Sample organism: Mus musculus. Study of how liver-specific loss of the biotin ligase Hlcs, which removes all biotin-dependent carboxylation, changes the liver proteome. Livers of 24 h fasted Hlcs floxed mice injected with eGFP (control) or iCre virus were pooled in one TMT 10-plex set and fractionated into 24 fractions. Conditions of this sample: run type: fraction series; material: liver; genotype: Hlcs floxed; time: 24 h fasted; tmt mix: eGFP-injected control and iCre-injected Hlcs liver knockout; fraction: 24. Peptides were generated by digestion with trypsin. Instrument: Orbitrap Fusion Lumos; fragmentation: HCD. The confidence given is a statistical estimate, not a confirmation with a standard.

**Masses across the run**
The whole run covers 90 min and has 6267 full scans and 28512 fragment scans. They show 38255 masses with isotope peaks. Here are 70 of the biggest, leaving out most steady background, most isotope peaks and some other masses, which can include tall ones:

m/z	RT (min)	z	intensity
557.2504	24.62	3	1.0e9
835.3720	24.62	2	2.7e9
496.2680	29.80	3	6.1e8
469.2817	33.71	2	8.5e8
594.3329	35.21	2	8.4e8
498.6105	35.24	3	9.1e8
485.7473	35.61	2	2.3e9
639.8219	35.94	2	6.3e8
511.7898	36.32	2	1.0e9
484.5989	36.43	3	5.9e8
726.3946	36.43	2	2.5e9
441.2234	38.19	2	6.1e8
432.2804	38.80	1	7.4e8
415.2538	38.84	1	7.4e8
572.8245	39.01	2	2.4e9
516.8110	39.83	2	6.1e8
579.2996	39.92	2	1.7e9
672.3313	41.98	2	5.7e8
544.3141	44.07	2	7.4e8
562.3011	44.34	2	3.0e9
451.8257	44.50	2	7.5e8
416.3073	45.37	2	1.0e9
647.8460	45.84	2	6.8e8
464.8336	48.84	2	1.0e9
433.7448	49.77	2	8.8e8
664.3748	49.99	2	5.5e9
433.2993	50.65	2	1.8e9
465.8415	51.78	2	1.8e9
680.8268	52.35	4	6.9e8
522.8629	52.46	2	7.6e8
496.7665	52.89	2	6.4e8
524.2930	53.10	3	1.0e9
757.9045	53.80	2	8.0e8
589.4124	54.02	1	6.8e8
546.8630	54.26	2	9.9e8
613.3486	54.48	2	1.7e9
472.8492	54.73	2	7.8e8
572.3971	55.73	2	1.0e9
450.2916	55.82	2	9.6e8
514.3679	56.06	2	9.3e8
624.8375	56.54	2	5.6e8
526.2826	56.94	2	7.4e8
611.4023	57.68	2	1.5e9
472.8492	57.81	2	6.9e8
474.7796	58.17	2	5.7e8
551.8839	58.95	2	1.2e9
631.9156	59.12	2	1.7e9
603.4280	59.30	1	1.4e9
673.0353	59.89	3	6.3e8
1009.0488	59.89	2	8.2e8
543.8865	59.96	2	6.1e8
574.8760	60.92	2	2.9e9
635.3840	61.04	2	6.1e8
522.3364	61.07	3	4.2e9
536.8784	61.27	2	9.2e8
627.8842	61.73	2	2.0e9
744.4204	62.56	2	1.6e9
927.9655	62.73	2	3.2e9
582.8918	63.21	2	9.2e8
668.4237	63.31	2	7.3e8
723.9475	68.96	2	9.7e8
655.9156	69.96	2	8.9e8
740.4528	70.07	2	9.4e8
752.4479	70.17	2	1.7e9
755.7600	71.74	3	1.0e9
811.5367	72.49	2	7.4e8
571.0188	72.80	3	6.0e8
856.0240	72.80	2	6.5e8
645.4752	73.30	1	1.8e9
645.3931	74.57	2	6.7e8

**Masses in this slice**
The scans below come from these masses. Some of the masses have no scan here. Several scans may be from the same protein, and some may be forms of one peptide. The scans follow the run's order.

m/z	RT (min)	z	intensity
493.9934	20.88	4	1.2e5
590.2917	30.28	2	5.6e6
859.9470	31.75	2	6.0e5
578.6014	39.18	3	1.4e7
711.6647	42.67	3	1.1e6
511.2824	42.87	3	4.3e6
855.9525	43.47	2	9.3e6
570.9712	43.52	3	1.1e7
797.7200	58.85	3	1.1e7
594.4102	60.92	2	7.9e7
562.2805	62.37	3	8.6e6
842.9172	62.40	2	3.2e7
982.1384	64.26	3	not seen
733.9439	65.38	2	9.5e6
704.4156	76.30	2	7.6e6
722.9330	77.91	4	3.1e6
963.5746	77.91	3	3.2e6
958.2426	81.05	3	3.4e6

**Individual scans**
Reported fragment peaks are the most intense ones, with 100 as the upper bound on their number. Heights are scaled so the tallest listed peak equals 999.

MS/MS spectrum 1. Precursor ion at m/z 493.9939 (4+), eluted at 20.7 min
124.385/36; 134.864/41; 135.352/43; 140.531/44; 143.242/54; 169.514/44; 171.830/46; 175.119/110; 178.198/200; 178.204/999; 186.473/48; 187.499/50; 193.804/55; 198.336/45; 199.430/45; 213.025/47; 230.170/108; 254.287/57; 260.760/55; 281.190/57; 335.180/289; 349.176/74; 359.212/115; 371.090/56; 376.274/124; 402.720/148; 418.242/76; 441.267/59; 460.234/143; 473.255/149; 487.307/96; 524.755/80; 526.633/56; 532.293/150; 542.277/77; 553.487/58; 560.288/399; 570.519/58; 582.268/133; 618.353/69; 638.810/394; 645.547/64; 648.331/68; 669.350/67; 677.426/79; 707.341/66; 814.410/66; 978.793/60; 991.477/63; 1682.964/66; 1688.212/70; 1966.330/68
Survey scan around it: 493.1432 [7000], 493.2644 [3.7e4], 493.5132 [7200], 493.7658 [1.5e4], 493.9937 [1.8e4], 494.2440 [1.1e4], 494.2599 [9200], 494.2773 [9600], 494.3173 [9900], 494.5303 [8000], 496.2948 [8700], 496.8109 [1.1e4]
Peak identities: {"175.12": "y1+", "418.24": "y4+", "648.33": "y6+", "402.72": "y7++", "460.23": "y8++", "524.76": "y9++", "582.27": "y10++", "638.81": "y11++", "707.34": "y12++", "359.21": "b1+", "473.26": "b2+", "560.29": "b3+", "349.18": "b4++", "542.28": "b3-H2O+", "532.29": "a3+", "230.17": "tag ion"}
Potential peptides:
  (+229.16)-ENSHLDEDRTEAATR [99%]

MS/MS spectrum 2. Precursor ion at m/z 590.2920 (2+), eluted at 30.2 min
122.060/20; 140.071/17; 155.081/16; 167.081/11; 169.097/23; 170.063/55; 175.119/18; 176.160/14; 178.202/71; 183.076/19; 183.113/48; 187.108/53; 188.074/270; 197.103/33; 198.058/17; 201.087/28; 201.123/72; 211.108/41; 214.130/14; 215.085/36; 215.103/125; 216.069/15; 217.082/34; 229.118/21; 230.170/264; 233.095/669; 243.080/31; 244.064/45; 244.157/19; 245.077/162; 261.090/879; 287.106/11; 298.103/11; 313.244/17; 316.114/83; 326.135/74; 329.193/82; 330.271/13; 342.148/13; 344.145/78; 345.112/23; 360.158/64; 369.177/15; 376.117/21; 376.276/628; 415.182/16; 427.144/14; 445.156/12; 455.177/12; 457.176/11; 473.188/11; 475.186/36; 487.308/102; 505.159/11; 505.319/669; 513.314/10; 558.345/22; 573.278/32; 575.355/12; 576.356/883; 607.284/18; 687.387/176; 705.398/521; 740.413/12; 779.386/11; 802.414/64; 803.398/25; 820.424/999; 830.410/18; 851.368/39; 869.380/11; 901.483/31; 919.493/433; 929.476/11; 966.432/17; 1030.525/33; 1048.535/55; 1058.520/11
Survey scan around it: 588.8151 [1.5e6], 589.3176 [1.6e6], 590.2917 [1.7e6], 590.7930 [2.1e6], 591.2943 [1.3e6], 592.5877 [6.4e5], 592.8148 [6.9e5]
Peak identities: {"376.28": "y1+", "505.32": "y2+", "576.36": "y3+", "705.40": "y4+", "820.42": "y5+", "919.49": "y6+", "1048.54": "y7+", "261.09": "b2+", "360.16": "b3+", "475.19": "b4+", "487.31": "y2-H2O+", "558.35": "y3-H2O+", "687.39": "y4-H2O+", "802.41": "y5-H2O+", "803.40": "y5-NH3+", "901.48": "y6-H2O+", "1030.53": "y7-H2O+", "243.08": "b2-H2O+", "342.15": "b3-H2O+", "457.18": "b4-H2O+", "233.10": "a2+", "183.08": "EA-H2O internal", "187.11": "VD-CO internal", "201.09": "EA internal", "201.12": "EV-CO internal", "211.11": "EV-H2O internal", "215.10": "VD internal", "217.08": "DE-CO internal", "229.12": "EV internal", "245.08": "DE internal", "298.10": "DEA-H2O internal", "316.11": "DEA internal", "326.14": "EVD-H2O internal", "344.15": "EVD internal", "415.18": "VDEA internal", "445.16": "DEAE internal", "473.19": "EVDE internal", "230.17": "tag ion"}
Potential peptides:
  MEVDEAEK(+229.16) [99%]

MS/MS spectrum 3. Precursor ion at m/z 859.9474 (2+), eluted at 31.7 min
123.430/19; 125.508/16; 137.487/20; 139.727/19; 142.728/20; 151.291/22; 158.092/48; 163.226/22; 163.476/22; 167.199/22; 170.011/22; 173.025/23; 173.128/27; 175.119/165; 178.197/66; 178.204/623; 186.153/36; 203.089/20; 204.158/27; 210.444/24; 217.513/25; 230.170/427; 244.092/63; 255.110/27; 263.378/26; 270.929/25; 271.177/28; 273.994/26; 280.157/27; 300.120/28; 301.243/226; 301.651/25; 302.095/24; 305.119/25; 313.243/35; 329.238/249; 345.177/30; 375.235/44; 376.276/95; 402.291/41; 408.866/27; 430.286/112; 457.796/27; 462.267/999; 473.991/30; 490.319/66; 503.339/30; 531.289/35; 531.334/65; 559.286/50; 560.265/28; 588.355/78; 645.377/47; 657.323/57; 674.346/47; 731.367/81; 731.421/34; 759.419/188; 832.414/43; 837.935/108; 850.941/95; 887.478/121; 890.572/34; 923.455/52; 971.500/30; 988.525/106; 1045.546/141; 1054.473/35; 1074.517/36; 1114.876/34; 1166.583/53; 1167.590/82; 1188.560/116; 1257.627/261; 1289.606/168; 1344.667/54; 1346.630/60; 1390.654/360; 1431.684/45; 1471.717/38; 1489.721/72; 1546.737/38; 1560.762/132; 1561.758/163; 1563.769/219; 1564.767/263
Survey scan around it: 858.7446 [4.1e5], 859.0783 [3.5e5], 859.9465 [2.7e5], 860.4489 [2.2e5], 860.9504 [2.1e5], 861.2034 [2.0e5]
Peak identities: {"175.12": "y1+", "375.24": "y3+", "462.27": "y4+", "674.35": "y6+", "731.37": "y7+", "832.41": "y8+", "1074.52": "y10+", "1188.56": "y12+", "1289.61": "y13+", "1390.65": "y14+", "329.24": "b1+", "430.29": "b2+", "531.33": "b3+", "588.36": "b4+", "645.38": "b5+", "759.42": "b6+", "887.48": "b7+", "988.53": "b8+", "1045.55": "b9+", "1257.63": "b11+", "1344.67": "b12+", "1431.68": "b13+", "158.09": "y1-NH3+", "271.18": "y2-NH3+", "559.29": "y5-H2O+", "560.27": "y5-NH3+", "657.32": "y6-NH3+", "971.50": "b8-NH3+", "301.24": "a1+", "402.29": "a2+", "503.34": "a3+", "731.42": "a6+", "850.94": "prec-H2O++", "300.12": "PN(+0.98)S internal", "230.17": "tag ion"}
Potential peptides:
  (+229.16)-VTTGGNQTGPN(+0.98)SSIR [99%]

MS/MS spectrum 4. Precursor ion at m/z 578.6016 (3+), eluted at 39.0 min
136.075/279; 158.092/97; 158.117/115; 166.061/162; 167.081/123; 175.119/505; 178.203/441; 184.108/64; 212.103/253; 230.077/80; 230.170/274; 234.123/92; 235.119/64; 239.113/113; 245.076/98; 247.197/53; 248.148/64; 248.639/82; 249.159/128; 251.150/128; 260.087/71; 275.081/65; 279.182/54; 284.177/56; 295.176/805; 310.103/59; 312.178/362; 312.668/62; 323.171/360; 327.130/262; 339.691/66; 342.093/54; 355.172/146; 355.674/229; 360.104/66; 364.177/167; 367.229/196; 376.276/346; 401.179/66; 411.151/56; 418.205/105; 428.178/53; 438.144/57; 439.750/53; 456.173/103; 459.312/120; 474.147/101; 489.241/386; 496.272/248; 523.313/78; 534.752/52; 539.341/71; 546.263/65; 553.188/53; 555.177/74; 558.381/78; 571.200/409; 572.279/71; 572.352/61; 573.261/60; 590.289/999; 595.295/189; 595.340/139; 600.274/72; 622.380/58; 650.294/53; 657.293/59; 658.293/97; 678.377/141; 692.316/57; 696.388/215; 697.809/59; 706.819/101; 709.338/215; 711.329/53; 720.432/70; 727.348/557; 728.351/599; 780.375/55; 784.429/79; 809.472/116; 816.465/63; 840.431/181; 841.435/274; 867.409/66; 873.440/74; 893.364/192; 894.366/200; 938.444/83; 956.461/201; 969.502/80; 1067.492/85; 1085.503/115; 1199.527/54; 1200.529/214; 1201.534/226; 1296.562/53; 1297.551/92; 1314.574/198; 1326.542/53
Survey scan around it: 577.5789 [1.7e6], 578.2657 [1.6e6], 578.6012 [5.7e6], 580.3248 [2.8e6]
Peak identities: {"175.12": "y1+", "312.18": "y2+", "595.30": "y5+", "709.34": "y6+", "355.17": "y6++", "780.38": "y7+", "867.41": "y8+", "938.44": "y9+", "1067.49": "y10+", "158.09": "y1-NH3+", "692.32": "y6-NH3+", "136.08": "immonium Y", "230.17": "tag ion"}
Potential peptides:
  (+229.16)-C(+57.02)NYEASANPADHR [90%]

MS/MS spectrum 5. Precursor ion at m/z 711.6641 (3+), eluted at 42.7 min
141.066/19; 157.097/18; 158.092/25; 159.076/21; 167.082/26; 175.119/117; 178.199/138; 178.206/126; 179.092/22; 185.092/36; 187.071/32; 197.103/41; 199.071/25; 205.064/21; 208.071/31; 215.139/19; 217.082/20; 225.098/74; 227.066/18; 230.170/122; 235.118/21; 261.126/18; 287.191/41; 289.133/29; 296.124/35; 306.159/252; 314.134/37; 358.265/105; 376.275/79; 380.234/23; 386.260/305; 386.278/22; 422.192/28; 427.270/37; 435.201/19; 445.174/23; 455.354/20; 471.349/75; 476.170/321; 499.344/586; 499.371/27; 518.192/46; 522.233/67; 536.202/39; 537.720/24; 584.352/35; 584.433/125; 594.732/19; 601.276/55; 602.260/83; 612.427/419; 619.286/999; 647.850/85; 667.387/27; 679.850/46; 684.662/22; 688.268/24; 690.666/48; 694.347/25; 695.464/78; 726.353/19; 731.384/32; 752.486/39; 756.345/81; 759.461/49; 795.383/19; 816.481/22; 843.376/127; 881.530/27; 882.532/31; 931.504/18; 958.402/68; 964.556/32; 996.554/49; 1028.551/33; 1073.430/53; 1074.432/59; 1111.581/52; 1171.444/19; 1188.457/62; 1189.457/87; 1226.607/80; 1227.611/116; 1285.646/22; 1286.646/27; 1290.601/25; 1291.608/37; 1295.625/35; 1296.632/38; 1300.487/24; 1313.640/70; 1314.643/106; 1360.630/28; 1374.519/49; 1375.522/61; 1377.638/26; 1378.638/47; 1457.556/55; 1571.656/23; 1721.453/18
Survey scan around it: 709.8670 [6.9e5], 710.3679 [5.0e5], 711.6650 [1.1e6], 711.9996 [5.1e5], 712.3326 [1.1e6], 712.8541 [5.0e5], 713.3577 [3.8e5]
Peak identities: {"175.12": "y1+", "306.16": "y2+", "435.20": "y3+", "522.23": "y4+", "619.29": "y5+", "756.35": "y6+", "843.38": "y7+", "422.19": "y7++", "958.40": "y8+", "1073.43": "y9+", "1188.46": "y10+", "594.73": "y10++", "1374.52": "y12+", "287.19": "b1+", "386.26": "b2+", "499.34": "b3+", "612.43": "b4+", "759.46": "b5+", "816.48": "b6+", "1290.60": "b10+", "1377.64": "b11+", "158.09": "y1-NH3+", "289.13": "y2-NH3+", "601.28": "y5-H2O+", "602.26": "y5-NH3+", "1457.56": "y13-CH4SO+", "695.46": "b5-CH4SO+", "752.49": "b6-CH4SO+", "881.53": "b7-CH4SO+", "996.55": "b8-CH4SO+", "1111.58": "b9-CH4SO+", "1226.61": "b10-CH4SO+", "1313.64": "b11-CH4SO+", "358.27": "a2+", "471.35": "a3+", "584.43": "a4+", "157.10": "PS-CO internal", "159.08": "GE-CO internal", "167.08": "PS-H2O internal", "185.09": "PS internal", "187.07": "GE internal", "197.10": "SH-CO internal", "199.07": "SE-H2O internal", "205.06": "M(+15.99)G internal", "217.08": "SE internal", "225.10": "SH internal", "235.12": "HP internal", "261.13": "IM(+15.99) internal", "296.12": "PSE-H2O internal", "314.13": "PSE internal", "445.17": "PSEM internal", "230.17": "tag ion", "1074.43": "y9+ M+1", "1189.46": "y10+ M+1", "1227.61": "b10-CH4SO+ M+1", "1291.61": "b10+ M+1", "1314.64": "b11-CH4SO+ M+1", "1375.52": "y12+ M+1"}
Potential peptides:
  (+229.16)-GVIIM(+15.99)GEDDDSHPSEMR [99%]

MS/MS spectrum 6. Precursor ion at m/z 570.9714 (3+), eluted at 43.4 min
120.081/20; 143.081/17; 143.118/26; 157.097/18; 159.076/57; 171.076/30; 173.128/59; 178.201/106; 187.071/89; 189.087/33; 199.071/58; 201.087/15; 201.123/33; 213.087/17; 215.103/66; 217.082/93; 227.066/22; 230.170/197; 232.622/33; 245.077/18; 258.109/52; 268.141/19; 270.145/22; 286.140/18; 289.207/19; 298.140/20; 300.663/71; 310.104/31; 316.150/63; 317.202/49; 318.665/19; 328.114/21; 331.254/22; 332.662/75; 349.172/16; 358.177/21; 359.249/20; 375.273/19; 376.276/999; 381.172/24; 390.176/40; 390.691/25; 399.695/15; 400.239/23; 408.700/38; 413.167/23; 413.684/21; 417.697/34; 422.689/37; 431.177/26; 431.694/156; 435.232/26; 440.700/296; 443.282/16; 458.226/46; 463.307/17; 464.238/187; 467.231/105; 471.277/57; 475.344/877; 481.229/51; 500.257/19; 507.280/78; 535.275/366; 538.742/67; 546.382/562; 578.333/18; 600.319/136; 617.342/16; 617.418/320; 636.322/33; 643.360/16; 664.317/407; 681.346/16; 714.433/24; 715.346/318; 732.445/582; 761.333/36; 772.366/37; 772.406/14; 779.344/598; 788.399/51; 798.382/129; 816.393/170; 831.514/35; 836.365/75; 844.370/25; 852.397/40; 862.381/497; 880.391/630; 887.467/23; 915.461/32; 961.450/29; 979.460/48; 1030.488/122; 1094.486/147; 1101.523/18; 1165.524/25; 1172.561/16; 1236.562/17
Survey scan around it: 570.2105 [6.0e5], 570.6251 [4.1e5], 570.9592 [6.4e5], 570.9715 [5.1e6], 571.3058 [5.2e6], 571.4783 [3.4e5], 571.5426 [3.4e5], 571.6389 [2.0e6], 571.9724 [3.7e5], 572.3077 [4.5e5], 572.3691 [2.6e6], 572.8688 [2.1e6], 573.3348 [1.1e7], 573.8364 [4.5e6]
Peak identities: {"376.28": "y1+", "475.34": "y2+", "546.38": "y3+", "617.42": "y4+", "732.45": "y5+", "831.51": "y6+", "317.20": "b1+", "464.24": "b2+", "535.28": "b3+", "664.32": "b4+", "779.34": "b5+", "880.39": "b6+", "979.46": "b7+", "1094.49": "b8+", "1165.52": "b9+", "1236.56": "b10+", "359.25": "y1-NH3+", "714.43": "y5-H2O+", "400.24": "b2-CH4SO+", "471.28": "b3-CH4SO+", "600.32": "b4-CH4SO+", "715.35": "b5-CH4SO+", "761.33": "b5-H2O+", "816.39": "b6-CH4SO+", "862.38": "b6-H2O+", "915.46": "b7-CH4SO+", "961.45": "b7-H2O+", "1030.49": "b8-CH4SO+", "1101.52": "b9-CH4SO+", "1172.56": "b10-CH4SO+", "289.21": "a1+", "507.28": "a3+", "636.32": "a4+", "852.40": "a6+", "143.08": "AA internal", "159.08": "DA-CO internal", "173.13": "TV-CO internal", "187.07": "DA internal", "189.09": "DT-CO internal", "199.07": "DT-H2O internal", "201.09": "AE internal", "201.12": "TV internal", "215.10": "VD internal", "217.08": "DT internal", "227.07": "ED-H2O internal", "245.08": "ED internal", "258.11": "DAA internal", "286.14": "VDA internal", "298.14": "DTV-H2O internal", "316.15": "DTV internal", "431.18": "DTVD internal", "230.17": "tag ion"}
Potential peptides:
  (+229.16)-SM(+15.99)AEDTVDAAVK(+229.16) [99%]

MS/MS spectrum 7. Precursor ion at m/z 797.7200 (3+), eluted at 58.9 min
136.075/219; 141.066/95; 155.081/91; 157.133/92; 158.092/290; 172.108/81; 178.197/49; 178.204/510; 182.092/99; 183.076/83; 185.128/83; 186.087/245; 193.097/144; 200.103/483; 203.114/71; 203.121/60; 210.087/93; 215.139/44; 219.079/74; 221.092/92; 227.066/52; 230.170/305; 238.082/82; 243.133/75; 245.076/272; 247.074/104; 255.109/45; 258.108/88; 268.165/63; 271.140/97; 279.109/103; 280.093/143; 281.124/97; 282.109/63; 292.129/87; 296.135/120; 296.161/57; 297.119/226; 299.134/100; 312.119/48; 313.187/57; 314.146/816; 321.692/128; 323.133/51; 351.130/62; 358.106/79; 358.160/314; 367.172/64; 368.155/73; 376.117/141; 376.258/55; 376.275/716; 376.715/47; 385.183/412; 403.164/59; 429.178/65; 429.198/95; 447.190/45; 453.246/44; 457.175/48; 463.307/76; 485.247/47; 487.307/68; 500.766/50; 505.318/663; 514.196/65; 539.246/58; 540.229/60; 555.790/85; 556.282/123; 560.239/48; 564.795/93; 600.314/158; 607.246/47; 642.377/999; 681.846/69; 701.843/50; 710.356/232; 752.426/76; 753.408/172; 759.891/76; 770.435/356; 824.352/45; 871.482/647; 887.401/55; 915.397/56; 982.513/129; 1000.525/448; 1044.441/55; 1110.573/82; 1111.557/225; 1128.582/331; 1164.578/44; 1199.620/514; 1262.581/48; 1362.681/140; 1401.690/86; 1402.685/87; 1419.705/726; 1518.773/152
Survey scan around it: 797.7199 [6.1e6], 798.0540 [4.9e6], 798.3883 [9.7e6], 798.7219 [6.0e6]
Peak identities: {"376.28": "y1+", "505.32": "y2+", "642.38": "y3+", "321.69": "y3++", "770.44": "y4+", "871.48": "y5+", "1000.53": "y6+", "500.77": "y6++", "1128.58": "y7+", "564.80": "y7++", "1199.62": "y8+", "600.31": "y8++", "1362.68": "y9+", "681.85": "y9++", "1419.71": "y10+", "710.36": "y10++", "1518.77": "y11+", "759.89": "y11++", "186.09": "b2+", "314.15": "b3+", "385.18": "b4+", "487.31": "y2-H2O+", "752.43": "y4-H2O+", "753.41": "y4-NH3+", "376.72": "y4-H2O++", "982.51": "y6-H2O+", "1110.57": "y7-H2O+", "1111.56": "y7-NH3+", "555.79": "y7-H2O++", "556.28": "y7-NH3++", "1401.69": "y10-H2O+", "1402.69": "y10-NH3+", "701.84": "y10-NH3++", "296.14": "b3-H2O+", "297.12": "b3-NH3+", "367.17": "b4-H2O+", "368.16": "b4-NH3+", "158.09": "a2+", "157.13": "AI-CO internal", "172.11": "AQ-CO internal", "185.13": "AI internal", "193.10": "GY-CO internal", "200.10": "AQ internal", "215.14": "IE-CO internal", "219.08": "DM-CO internal", "221.09": "GY internal", "227.07": "ED-H2O internal", "243.13": "IE internal", "245.08": "ED internal", "247.07": "DM internal", "258.11": "QE internal", "271.14": "AQA internal", "292.13": "GYA internal", "313.19": "QAI internal", "358.11": "EDM-H2O internal", "358.16": "IED internal", "376.12": "EDM internal", "403.16": "DMVG internal", "429.20": "AIED internal", "136.08": "immonium Y", "230.17": "tag ion"}
Potential peptides:
  NAQAIEDMVGYAQETQHEK(+229.16) [99%]

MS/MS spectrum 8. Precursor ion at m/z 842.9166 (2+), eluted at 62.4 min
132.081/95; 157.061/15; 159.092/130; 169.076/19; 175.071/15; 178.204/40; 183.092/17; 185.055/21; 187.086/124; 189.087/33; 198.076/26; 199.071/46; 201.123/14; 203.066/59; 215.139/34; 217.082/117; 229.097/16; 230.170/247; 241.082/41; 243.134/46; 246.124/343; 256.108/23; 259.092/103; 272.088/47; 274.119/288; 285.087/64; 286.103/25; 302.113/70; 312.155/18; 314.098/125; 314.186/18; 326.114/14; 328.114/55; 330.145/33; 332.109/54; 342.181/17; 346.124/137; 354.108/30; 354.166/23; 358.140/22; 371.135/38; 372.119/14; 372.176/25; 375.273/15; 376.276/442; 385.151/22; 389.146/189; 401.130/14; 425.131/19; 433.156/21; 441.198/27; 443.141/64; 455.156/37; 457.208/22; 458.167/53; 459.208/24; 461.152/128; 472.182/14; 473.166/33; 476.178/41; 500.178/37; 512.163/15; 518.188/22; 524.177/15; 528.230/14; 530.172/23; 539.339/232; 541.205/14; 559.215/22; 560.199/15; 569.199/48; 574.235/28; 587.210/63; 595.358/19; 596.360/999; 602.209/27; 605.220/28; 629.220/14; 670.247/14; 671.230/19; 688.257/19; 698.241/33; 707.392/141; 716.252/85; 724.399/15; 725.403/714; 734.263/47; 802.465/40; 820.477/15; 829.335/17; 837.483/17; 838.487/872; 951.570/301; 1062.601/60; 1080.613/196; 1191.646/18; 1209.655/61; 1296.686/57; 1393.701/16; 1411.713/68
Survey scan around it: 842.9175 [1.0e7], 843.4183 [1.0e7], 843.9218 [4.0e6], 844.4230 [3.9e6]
Peak identities: {"376.28": "y1+", "539.34": "y2+", "596.36": "y3+", "725.40": "y4+", "838.49": "y5+", "951.57": "y6+", "1080.61": "y7+", "1209.66": "y8+", "1296.69": "y9+", "1411.71": "y10+", "274.12": "b2+", "389.15": "b3+", "476.18": "b4+", "605.22": "b5+", "734.26": "b6+", "707.39": "y4-H2O+", "820.48": "y5-H2O+", "1062.60": "y7-H2O+", "1191.65": "y8-H2O+", "1393.70": "y10-H2O+", "256.11": "b2-H2O+", "371.14": "b3-H2O+", "458.17": "b4-H2O+", "587.21": "b5-H2O+", "716.25": "b6-H2O+", "829.34": "b7-H2O+", "246.12": "a2+", "175.07": "DS-CO internal", "185.06": "DS-H2O internal", "189.09": "SE-CO internal", "199.07": "SE-H2O internal", "203.07": "DS internal", "215.14": "EI-CO internal", "217.08": "SE internal", "241.08": "EE-H2O internal", "243.13": "EI internal", "259.09": "EE internal", "302.11": "WD internal", "314.10": "DSE-H2O internal", "328.11": "SEE-H2O internal", "332.11": "DSE internal", "346.12": "SEE internal", "354.17": "EEI-H2O internal", "372.18": "EEI internal", "459.21": "SEEI internal", "461.15": "DSEE internal", "518.19": "WDSE internal", "159.09": "immonium W", "230.17": "tag ion"}
Potential peptides:
  SWDSEEILEGYK(+229.16) [99%]

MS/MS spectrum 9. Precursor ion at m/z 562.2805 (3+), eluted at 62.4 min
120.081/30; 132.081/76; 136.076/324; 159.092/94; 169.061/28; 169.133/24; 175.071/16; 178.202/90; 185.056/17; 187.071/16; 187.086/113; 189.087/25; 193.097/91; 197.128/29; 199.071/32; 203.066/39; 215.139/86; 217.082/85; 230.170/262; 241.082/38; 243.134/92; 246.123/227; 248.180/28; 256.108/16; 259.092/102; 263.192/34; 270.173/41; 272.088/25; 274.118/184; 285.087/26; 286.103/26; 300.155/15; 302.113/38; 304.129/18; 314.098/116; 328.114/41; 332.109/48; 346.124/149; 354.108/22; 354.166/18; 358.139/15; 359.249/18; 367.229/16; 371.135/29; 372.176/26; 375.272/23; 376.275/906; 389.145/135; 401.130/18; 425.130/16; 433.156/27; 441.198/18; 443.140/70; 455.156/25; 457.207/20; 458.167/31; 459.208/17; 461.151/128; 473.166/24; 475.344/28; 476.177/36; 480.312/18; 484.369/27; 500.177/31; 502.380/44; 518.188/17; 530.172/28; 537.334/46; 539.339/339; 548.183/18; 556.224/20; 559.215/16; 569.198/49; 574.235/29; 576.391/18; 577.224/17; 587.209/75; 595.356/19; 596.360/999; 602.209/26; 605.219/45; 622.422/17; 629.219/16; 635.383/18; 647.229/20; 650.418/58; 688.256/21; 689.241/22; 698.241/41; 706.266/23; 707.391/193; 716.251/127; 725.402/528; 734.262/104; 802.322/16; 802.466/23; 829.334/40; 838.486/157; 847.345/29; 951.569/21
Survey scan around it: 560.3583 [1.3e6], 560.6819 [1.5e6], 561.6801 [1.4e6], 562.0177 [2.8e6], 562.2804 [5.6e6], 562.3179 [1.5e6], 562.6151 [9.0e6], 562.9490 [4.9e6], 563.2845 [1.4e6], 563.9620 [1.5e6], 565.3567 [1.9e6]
Same neutral mass as scan 8, in a different charge state and at about the same time. Shared peaks include that scan's b5+, b6+, y1+, y2+, y3+, y4+, y5+ and y6+.
Peak identities: {"376.28": "y1+", "539.34": "y2+", "270.17": "y2++", "596.36": "y3+", "725.40": "y4+", "838.49": "y5+", "951.57": "y6+", "274.12": "b2+", "389.15": "b3+", "476.18": "b4+", "605.22": "b5+", "734.26": "b6+", "847.35": "b7+", "359.25": "y1-NH3+", "707.39": "y4-H2O+", "256.11": "b2-H2O+", "371.14": "b3-H2O+", "458.17": "b4-H2O+", "587.21": "b5-H2O+", "716.25": "b6-H2O+", "829.33": "b7-H2O+", "246.12": "a2+", "577.22": "a5+", "706.27": "a6+", "169.06": "EG-H2O internal", "175.07": "DS-CO internal", "185.06": "DS-H2O internal", "187.07": "EG internal", "189.09": "SE-CO internal", "199.07": "SE-H2O internal", "203.07": "DS internal", "215.14": "EI-CO internal", "217.08": "SE internal", "241.08": "EE-H2O internal", "243.13": "EI internal", "259.09": "EE internal", "300.16": "LEG internal", "302.11": "WD internal", "314.10": "DSE-H2O internal", "328.11": "SEE-H2O internal", "332.11": "DSE internal", "346.12": "SEE internal", "354.17": "EEI-H2O internal", "372.18": "EEI internal", "459.21": "SEEI internal", "461.15": "DSEE internal", "518.19": "WDSE internal", "136.08": "immonium Y", "159.09": "immonium W", "230.17": "tag ion"}
Potential peptides:
  SWDSEEILEGYK(+229.16) [99%]

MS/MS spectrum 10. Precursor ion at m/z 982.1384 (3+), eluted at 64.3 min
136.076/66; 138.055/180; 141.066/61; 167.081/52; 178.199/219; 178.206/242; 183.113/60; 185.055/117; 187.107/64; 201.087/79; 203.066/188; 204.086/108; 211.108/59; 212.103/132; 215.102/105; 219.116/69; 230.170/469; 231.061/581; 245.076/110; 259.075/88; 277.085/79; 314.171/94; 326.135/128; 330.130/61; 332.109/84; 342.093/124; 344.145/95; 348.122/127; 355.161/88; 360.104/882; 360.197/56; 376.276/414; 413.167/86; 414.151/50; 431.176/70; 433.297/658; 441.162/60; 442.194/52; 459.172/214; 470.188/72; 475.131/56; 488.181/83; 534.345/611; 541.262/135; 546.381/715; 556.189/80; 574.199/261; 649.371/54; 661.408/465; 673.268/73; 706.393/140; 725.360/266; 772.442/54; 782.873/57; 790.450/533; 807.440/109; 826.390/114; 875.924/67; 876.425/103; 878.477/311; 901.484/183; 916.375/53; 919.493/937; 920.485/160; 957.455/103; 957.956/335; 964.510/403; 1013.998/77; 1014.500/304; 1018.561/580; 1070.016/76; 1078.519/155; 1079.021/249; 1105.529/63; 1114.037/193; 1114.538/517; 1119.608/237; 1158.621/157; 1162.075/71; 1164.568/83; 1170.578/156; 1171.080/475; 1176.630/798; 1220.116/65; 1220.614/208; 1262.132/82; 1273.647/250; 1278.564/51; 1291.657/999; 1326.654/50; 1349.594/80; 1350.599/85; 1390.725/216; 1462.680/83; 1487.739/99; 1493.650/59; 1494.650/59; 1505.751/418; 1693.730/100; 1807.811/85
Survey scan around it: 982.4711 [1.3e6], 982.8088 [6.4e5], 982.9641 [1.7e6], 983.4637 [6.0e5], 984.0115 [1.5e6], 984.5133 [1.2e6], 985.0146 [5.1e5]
Peak identities: {"376.28": "y1+", "534.35": "y3+", "649.37": "y4+", "706.39": "y5+", "807.44": "y6+", "878.48": "y7+", "1164.57": "y10+", "725.36": "y12++", "782.87": "y13++", "875.92": "y15++", "957.46": "y16++", "1014.00": "y17++", "1078.52": "y18++", "1114.04": "y19++", "1170.58": "y20++", "1220.12": "y21++", "1105.53": "y19-NH3++", "1162.08": "y20-NH3++", "141.07": "b2-H2O+", "212.10": "b3-H2O+", "442.19": "b5-CH4SO+", "488.18": "b5-H2O+", "541.26": "b6-CH4SO+", "136.08": "immonium Y", "230.17": "tag ion", "876.43": "y15++ M+1", "1079.02": "y18++ M+1"}
Potential peptides:
  GTAEM(+15.99)VLAELYVSDREGNDATGDGTK(+229.16) [98%]

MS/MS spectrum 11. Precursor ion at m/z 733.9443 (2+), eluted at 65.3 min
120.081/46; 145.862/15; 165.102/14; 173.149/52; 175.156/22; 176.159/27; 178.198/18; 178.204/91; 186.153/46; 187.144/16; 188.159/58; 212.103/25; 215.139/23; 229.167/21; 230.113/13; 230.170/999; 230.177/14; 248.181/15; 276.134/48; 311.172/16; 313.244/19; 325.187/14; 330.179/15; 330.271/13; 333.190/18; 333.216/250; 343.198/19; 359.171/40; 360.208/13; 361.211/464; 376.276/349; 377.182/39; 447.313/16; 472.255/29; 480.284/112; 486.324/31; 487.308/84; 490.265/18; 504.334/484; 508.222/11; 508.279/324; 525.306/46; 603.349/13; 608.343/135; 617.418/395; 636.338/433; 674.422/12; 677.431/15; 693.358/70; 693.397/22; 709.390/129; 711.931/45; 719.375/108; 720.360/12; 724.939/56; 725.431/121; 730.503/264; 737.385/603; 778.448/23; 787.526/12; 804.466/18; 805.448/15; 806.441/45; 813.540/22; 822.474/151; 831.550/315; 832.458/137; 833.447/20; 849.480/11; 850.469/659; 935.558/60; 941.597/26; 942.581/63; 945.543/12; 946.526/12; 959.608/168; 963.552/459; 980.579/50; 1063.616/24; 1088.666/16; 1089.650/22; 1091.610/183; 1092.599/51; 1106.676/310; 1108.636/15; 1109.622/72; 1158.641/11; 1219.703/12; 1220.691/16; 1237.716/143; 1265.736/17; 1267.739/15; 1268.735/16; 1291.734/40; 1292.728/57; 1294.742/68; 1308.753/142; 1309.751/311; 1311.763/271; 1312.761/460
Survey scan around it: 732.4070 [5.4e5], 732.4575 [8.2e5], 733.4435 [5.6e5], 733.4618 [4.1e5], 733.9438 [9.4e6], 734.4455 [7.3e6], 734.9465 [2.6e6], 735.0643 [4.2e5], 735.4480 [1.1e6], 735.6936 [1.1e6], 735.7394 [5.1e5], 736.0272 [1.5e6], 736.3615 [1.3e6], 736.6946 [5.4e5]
Peak identities: {"376.28": "y1+", "504.33": "y2+", "617.42": "y3+", "730.50": "y4+", "831.55": "y5+", "959.61": "y6+", "1106.68": "y7+", "361.21": "b1+", "508.28": "b2+", "636.34": "b3+", "737.39": "b4+", "850.47": "b5+", "963.55": "b6+", "1091.61": "b7+", "486.32": "y2-H2O+", "487.31": "y2-NH3+", "813.54": "y5-H2O+", "941.60": "y6-H2O+", "942.58": "y6-NH3+", "1088.67": "y7-H2O+", "1089.65": "y7-NH3+", "490.27": "b2-H2O+", "719.38": "b4-H2O+", "720.36": "b4-NH3+", "832.46": "b5-H2O+", "833.45": "b5-NH3+", "945.54": "b6-H2O+", "946.53": "b6-NH3+", "333.22": "a1+", "480.28": "a2+", "608.34": "a3+", "709.39": "a4+", "822.47": "a5+", "935.56": "a6+", "1063.62": "a7+", "724.94": "prec-H2O++", "725.43": "prec-NH3++", "187.14": "TL-CO internal", "212.10": "QT-H2O internal", "215.14": "TL internal", "230.11": "QT internal", "276.13": "FQ internal", "325.19": "QTL-H2O internal", "343.20": "QTL internal", "359.17": "FQT-H2O internal", "377.18": "FQT internal", "120.08": "immonium F", "230.17": "tag ion"}
Potential peptides:
  (+229.16)-MFQTLIQK(+229.16) [99%]

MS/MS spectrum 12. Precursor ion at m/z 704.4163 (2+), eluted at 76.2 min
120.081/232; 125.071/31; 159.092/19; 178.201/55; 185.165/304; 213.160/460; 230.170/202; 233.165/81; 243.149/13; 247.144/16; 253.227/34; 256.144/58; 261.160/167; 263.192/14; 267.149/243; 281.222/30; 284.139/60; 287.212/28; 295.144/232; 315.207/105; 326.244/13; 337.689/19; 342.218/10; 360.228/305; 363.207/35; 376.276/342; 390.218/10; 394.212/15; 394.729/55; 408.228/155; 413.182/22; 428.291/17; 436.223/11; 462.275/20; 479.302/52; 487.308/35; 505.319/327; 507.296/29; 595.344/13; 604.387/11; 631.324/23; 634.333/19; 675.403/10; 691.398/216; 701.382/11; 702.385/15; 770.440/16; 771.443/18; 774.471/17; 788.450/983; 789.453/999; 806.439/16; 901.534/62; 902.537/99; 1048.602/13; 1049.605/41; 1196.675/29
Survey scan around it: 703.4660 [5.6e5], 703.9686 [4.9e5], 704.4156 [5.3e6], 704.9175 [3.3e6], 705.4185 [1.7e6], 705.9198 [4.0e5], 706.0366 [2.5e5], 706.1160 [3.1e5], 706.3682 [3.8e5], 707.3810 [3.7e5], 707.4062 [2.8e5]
Peak identities: {"376.28": "y1+", "505.32": "y2+", "691.40": "y3+", "788.45": "y4+", "394.73": "y4++", "901.53": "y5+", "1048.60": "y6+", "213.16": "b2+", "360.23": "b3+", "507.30": "b4+", "487.31": "y2-H2O+", "770.44": "y4-H2O+", "342.22": "b3-H2O+", "185.17": "a2+", "479.30": "a4+", "233.17": "IF-CO internal", "256.14": "PW-CO internal", "261.16": "IF internal", "267.15": "FF-CO internal", "284.14": "PW internal", "295.14": "FF internal", "408.23": "IFF internal", "413.18": "PWE internal", "120.08": "immonium F", "159.09": "immonium W", "230.17": "tag ion", "789.45": "y4+ M+1"}
Potential peptides:
  VIFFLPWEK(+229.16) [99%]

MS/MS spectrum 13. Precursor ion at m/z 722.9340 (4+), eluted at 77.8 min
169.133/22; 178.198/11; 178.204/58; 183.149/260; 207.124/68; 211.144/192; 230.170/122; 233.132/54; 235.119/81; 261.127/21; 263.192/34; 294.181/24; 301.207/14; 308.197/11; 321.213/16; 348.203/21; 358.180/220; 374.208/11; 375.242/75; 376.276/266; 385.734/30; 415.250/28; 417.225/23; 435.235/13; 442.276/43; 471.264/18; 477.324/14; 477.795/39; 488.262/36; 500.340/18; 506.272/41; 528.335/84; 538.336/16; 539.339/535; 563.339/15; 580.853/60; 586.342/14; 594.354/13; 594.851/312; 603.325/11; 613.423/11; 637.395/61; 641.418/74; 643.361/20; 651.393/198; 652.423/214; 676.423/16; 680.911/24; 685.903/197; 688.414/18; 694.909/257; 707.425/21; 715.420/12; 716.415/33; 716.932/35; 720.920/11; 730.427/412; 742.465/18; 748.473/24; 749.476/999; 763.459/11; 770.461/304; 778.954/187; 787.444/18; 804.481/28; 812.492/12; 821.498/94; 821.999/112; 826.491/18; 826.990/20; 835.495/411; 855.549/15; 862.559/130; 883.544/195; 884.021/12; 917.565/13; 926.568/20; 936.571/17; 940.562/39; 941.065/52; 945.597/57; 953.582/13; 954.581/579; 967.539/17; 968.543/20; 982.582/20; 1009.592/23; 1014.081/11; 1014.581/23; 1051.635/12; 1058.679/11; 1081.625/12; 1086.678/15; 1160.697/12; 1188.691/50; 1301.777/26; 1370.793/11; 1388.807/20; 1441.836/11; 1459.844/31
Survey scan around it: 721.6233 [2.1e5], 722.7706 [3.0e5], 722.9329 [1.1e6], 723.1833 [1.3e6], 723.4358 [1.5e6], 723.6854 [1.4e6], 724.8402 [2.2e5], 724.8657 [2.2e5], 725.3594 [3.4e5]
Peak identities: {"376.28": "y1+", "539.34": "y2+", "652.42": "y3+", "749.48": "y4+", "375.24": "y4++", "862.56": "y5+", "1009.59": "y6+", "301.21": "b1+", "415.25": "b2+", "528.34": "b3+", "641.42": "b4+", "770.46": "b5+", "883.54": "b6+", "954.58": "b7+", "1051.64": "b8+", "1188.69": "b9+", "594.85": "b9++", "1301.78": "b10+", "651.39": "b10++", "1388.81": "b11+", "694.91": "b11++", "1459.84": "b12+", "730.43": "b12++", "778.95": "b13++", "835.50": "b14++", "884.02": "b15++", "940.56": "b16++", "1014.08": "b17++", "945.60": "y6-CH4SO+", "1058.68": "y7-CH4SO+", "936.57": "b7-H2O+", "586.34": "b9-NH3++", "1370.79": "b11-H2O+", "685.90": "b11-H2O++", "1441.84": "b12-H2O+", "826.49": "b14-H2O++", "826.99": "b14-NH3++", "500.34": "a3+", "613.42": "a4+", "742.47": "a5+", "855.55": "a6+", "1160.70": "a9+", "183.15": "PL-CO internal", "207.12": "PH-CO internal", "211.14": "PL internal", "233.13": "IM(+15.99)-CO internal", "235.12": "PH internal", "261.13": "IM(+15.99) internal", "308.20": "PLP internal", "348.20": "PHL internal", "358.18": "PIM(+15.99) internal", "374.21": "IM(+15.99)L internal", "435.24": "PHLS internal", "471.26": "LPIM(+15.99) internal", "506.27": "PHLSA internal", "603.33": "PHLSAP internal", "230.17": "tag ion", "941.07": "b16++ M+1", "1014.58": "b17++ M+1"}
Potential peptides:
  (+229.16)-ANLLEIAPHLSAPLPIM(+15.99)LPLYK(+229.16) [99%]

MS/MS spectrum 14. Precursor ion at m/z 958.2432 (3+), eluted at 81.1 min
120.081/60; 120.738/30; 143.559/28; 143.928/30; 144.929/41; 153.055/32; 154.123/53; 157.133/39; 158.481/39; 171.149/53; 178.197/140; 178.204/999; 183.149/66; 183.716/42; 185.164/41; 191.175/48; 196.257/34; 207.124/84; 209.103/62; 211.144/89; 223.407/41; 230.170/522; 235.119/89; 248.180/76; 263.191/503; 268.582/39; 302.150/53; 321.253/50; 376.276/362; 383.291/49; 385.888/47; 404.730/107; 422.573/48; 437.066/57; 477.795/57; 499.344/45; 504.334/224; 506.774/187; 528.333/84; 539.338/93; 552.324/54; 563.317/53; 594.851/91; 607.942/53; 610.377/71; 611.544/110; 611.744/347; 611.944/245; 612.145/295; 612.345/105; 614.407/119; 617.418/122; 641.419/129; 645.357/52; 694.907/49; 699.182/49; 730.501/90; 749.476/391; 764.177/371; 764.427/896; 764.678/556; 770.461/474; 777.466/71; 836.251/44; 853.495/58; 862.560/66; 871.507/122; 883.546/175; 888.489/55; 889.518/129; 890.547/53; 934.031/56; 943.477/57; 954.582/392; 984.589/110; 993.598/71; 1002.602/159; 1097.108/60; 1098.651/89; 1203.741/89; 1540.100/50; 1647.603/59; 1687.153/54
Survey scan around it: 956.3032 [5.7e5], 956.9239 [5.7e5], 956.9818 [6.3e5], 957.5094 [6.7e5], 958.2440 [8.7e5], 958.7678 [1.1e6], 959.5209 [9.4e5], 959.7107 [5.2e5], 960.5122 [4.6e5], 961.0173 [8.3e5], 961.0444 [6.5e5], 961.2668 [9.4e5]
Relative to scan 13, this peptide measures about 16.00 Da lighter. Recurring here: that scan's b6+, b7+, b9++, b11++, y1+, y2+, y4+ and y5+. Moved by the same mass: that scan's y6+ to 993.60.
Peak identities: {"376.28": "y1+", "539.34": "y2+", "749.48": "y4+", "862.56": "y5+", "993.60": "y6+", "1203.74": "y8+", "528.33": "b3+", "641.42": "b4+", "770.46": "b5+", "883.55": "b6+", "954.58": "b7+", "594.85": "b9++", "694.91": "b11++", "777.47": "y12-H2O++", "552.32": "PLPIM internal", "230.17": "tag ion"}
Potential peptides:
  (+229.16)-ANLLEIAPHLSAPLPIMLPLYK(+229.16) [99%]

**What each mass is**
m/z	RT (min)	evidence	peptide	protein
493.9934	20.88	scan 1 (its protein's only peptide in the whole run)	(+229.16)-ENSHLDEDRTEAATR	Atm (rests on one peptide)
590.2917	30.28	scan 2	MEVDEAEK(+229.16)	Psmd1
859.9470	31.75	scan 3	(+229.16)-VTTGGNQTGPN(+0.98)SSIR	Mavs
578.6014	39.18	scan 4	(+229.16)-C(+57.02)NYEASANPADHR	Pithd1
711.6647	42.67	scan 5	(+229.16)-GVIIM(+15.99)GEDDDSHPSEMR	Pithd1
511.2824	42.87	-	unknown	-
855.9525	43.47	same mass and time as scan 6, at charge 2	(+229.16)-SM(+15.99)AEDTVDAAVK(+229.16)	Gpd2
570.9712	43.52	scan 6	(+229.16)-SM(+15.99)AEDTVDAAVK(+229.16)	Gpd2
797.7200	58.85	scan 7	NAQAIEDMVGYAQETQHEK(+229.16)	Psmd1
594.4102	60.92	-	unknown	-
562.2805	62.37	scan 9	SWDSEEILEGYK(+229.16)	Nars1
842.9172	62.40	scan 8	SWDSEEILEGYK(+229.16)	Nars1
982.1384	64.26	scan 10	GTAEM(+15.99)VLAELYVSDREGNDATGDGTK(+229.16)	Nars1
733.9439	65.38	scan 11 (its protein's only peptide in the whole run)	(+229.16)-MFQTLIQK(+229.16)	Atp5mj (rests on one peptide)
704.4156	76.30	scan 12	VIFFLPWEK(+229.16)	Gpd2
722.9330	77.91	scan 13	(+229.16)-ANLLEIAPHLSAPLPIM(+15.99)LPLYK(+229.16)	Gpd2
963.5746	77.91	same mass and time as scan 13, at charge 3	(+229.16)-ANLLEIAPHLSAPLPIM(+15.99)LPLYK(+229.16)	Gpd2
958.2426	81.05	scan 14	(+229.16)-ANLLEIAPHLSAPLPIMLPLYK(+229.16)	Gpd2

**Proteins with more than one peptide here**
- Scans 2 and 7: 2 peptides of 26S proteasome non-ATPase regulatory subunit 1 (Psmd1, Q3TXS7). These scans cover residues 525-543 and 854-861 of its 953 residues.
- Scans 4 and 5: 2 peptides of PITH domain-containing protein 1 (Pithd1, Q8BWR2). These scans cover residues 90-106 and 187-199 of its 211 residues.
- Scans 6, 12, 13 and 14: 3 peptides of Glycerol-3-phosphate dehydrogenase, mitochondrial (Gpd2, Q64521). These scans cover residues 145-166, 340-348 and 442-453 of its 727 residues.
- Scans 8, 9 and 10: 2 peptides of Asparagine--tRNA ligase, cytoplasmic (Nars1, Q8BP47). These scans cover residues 8-33 and 490-501 of its 559 residues.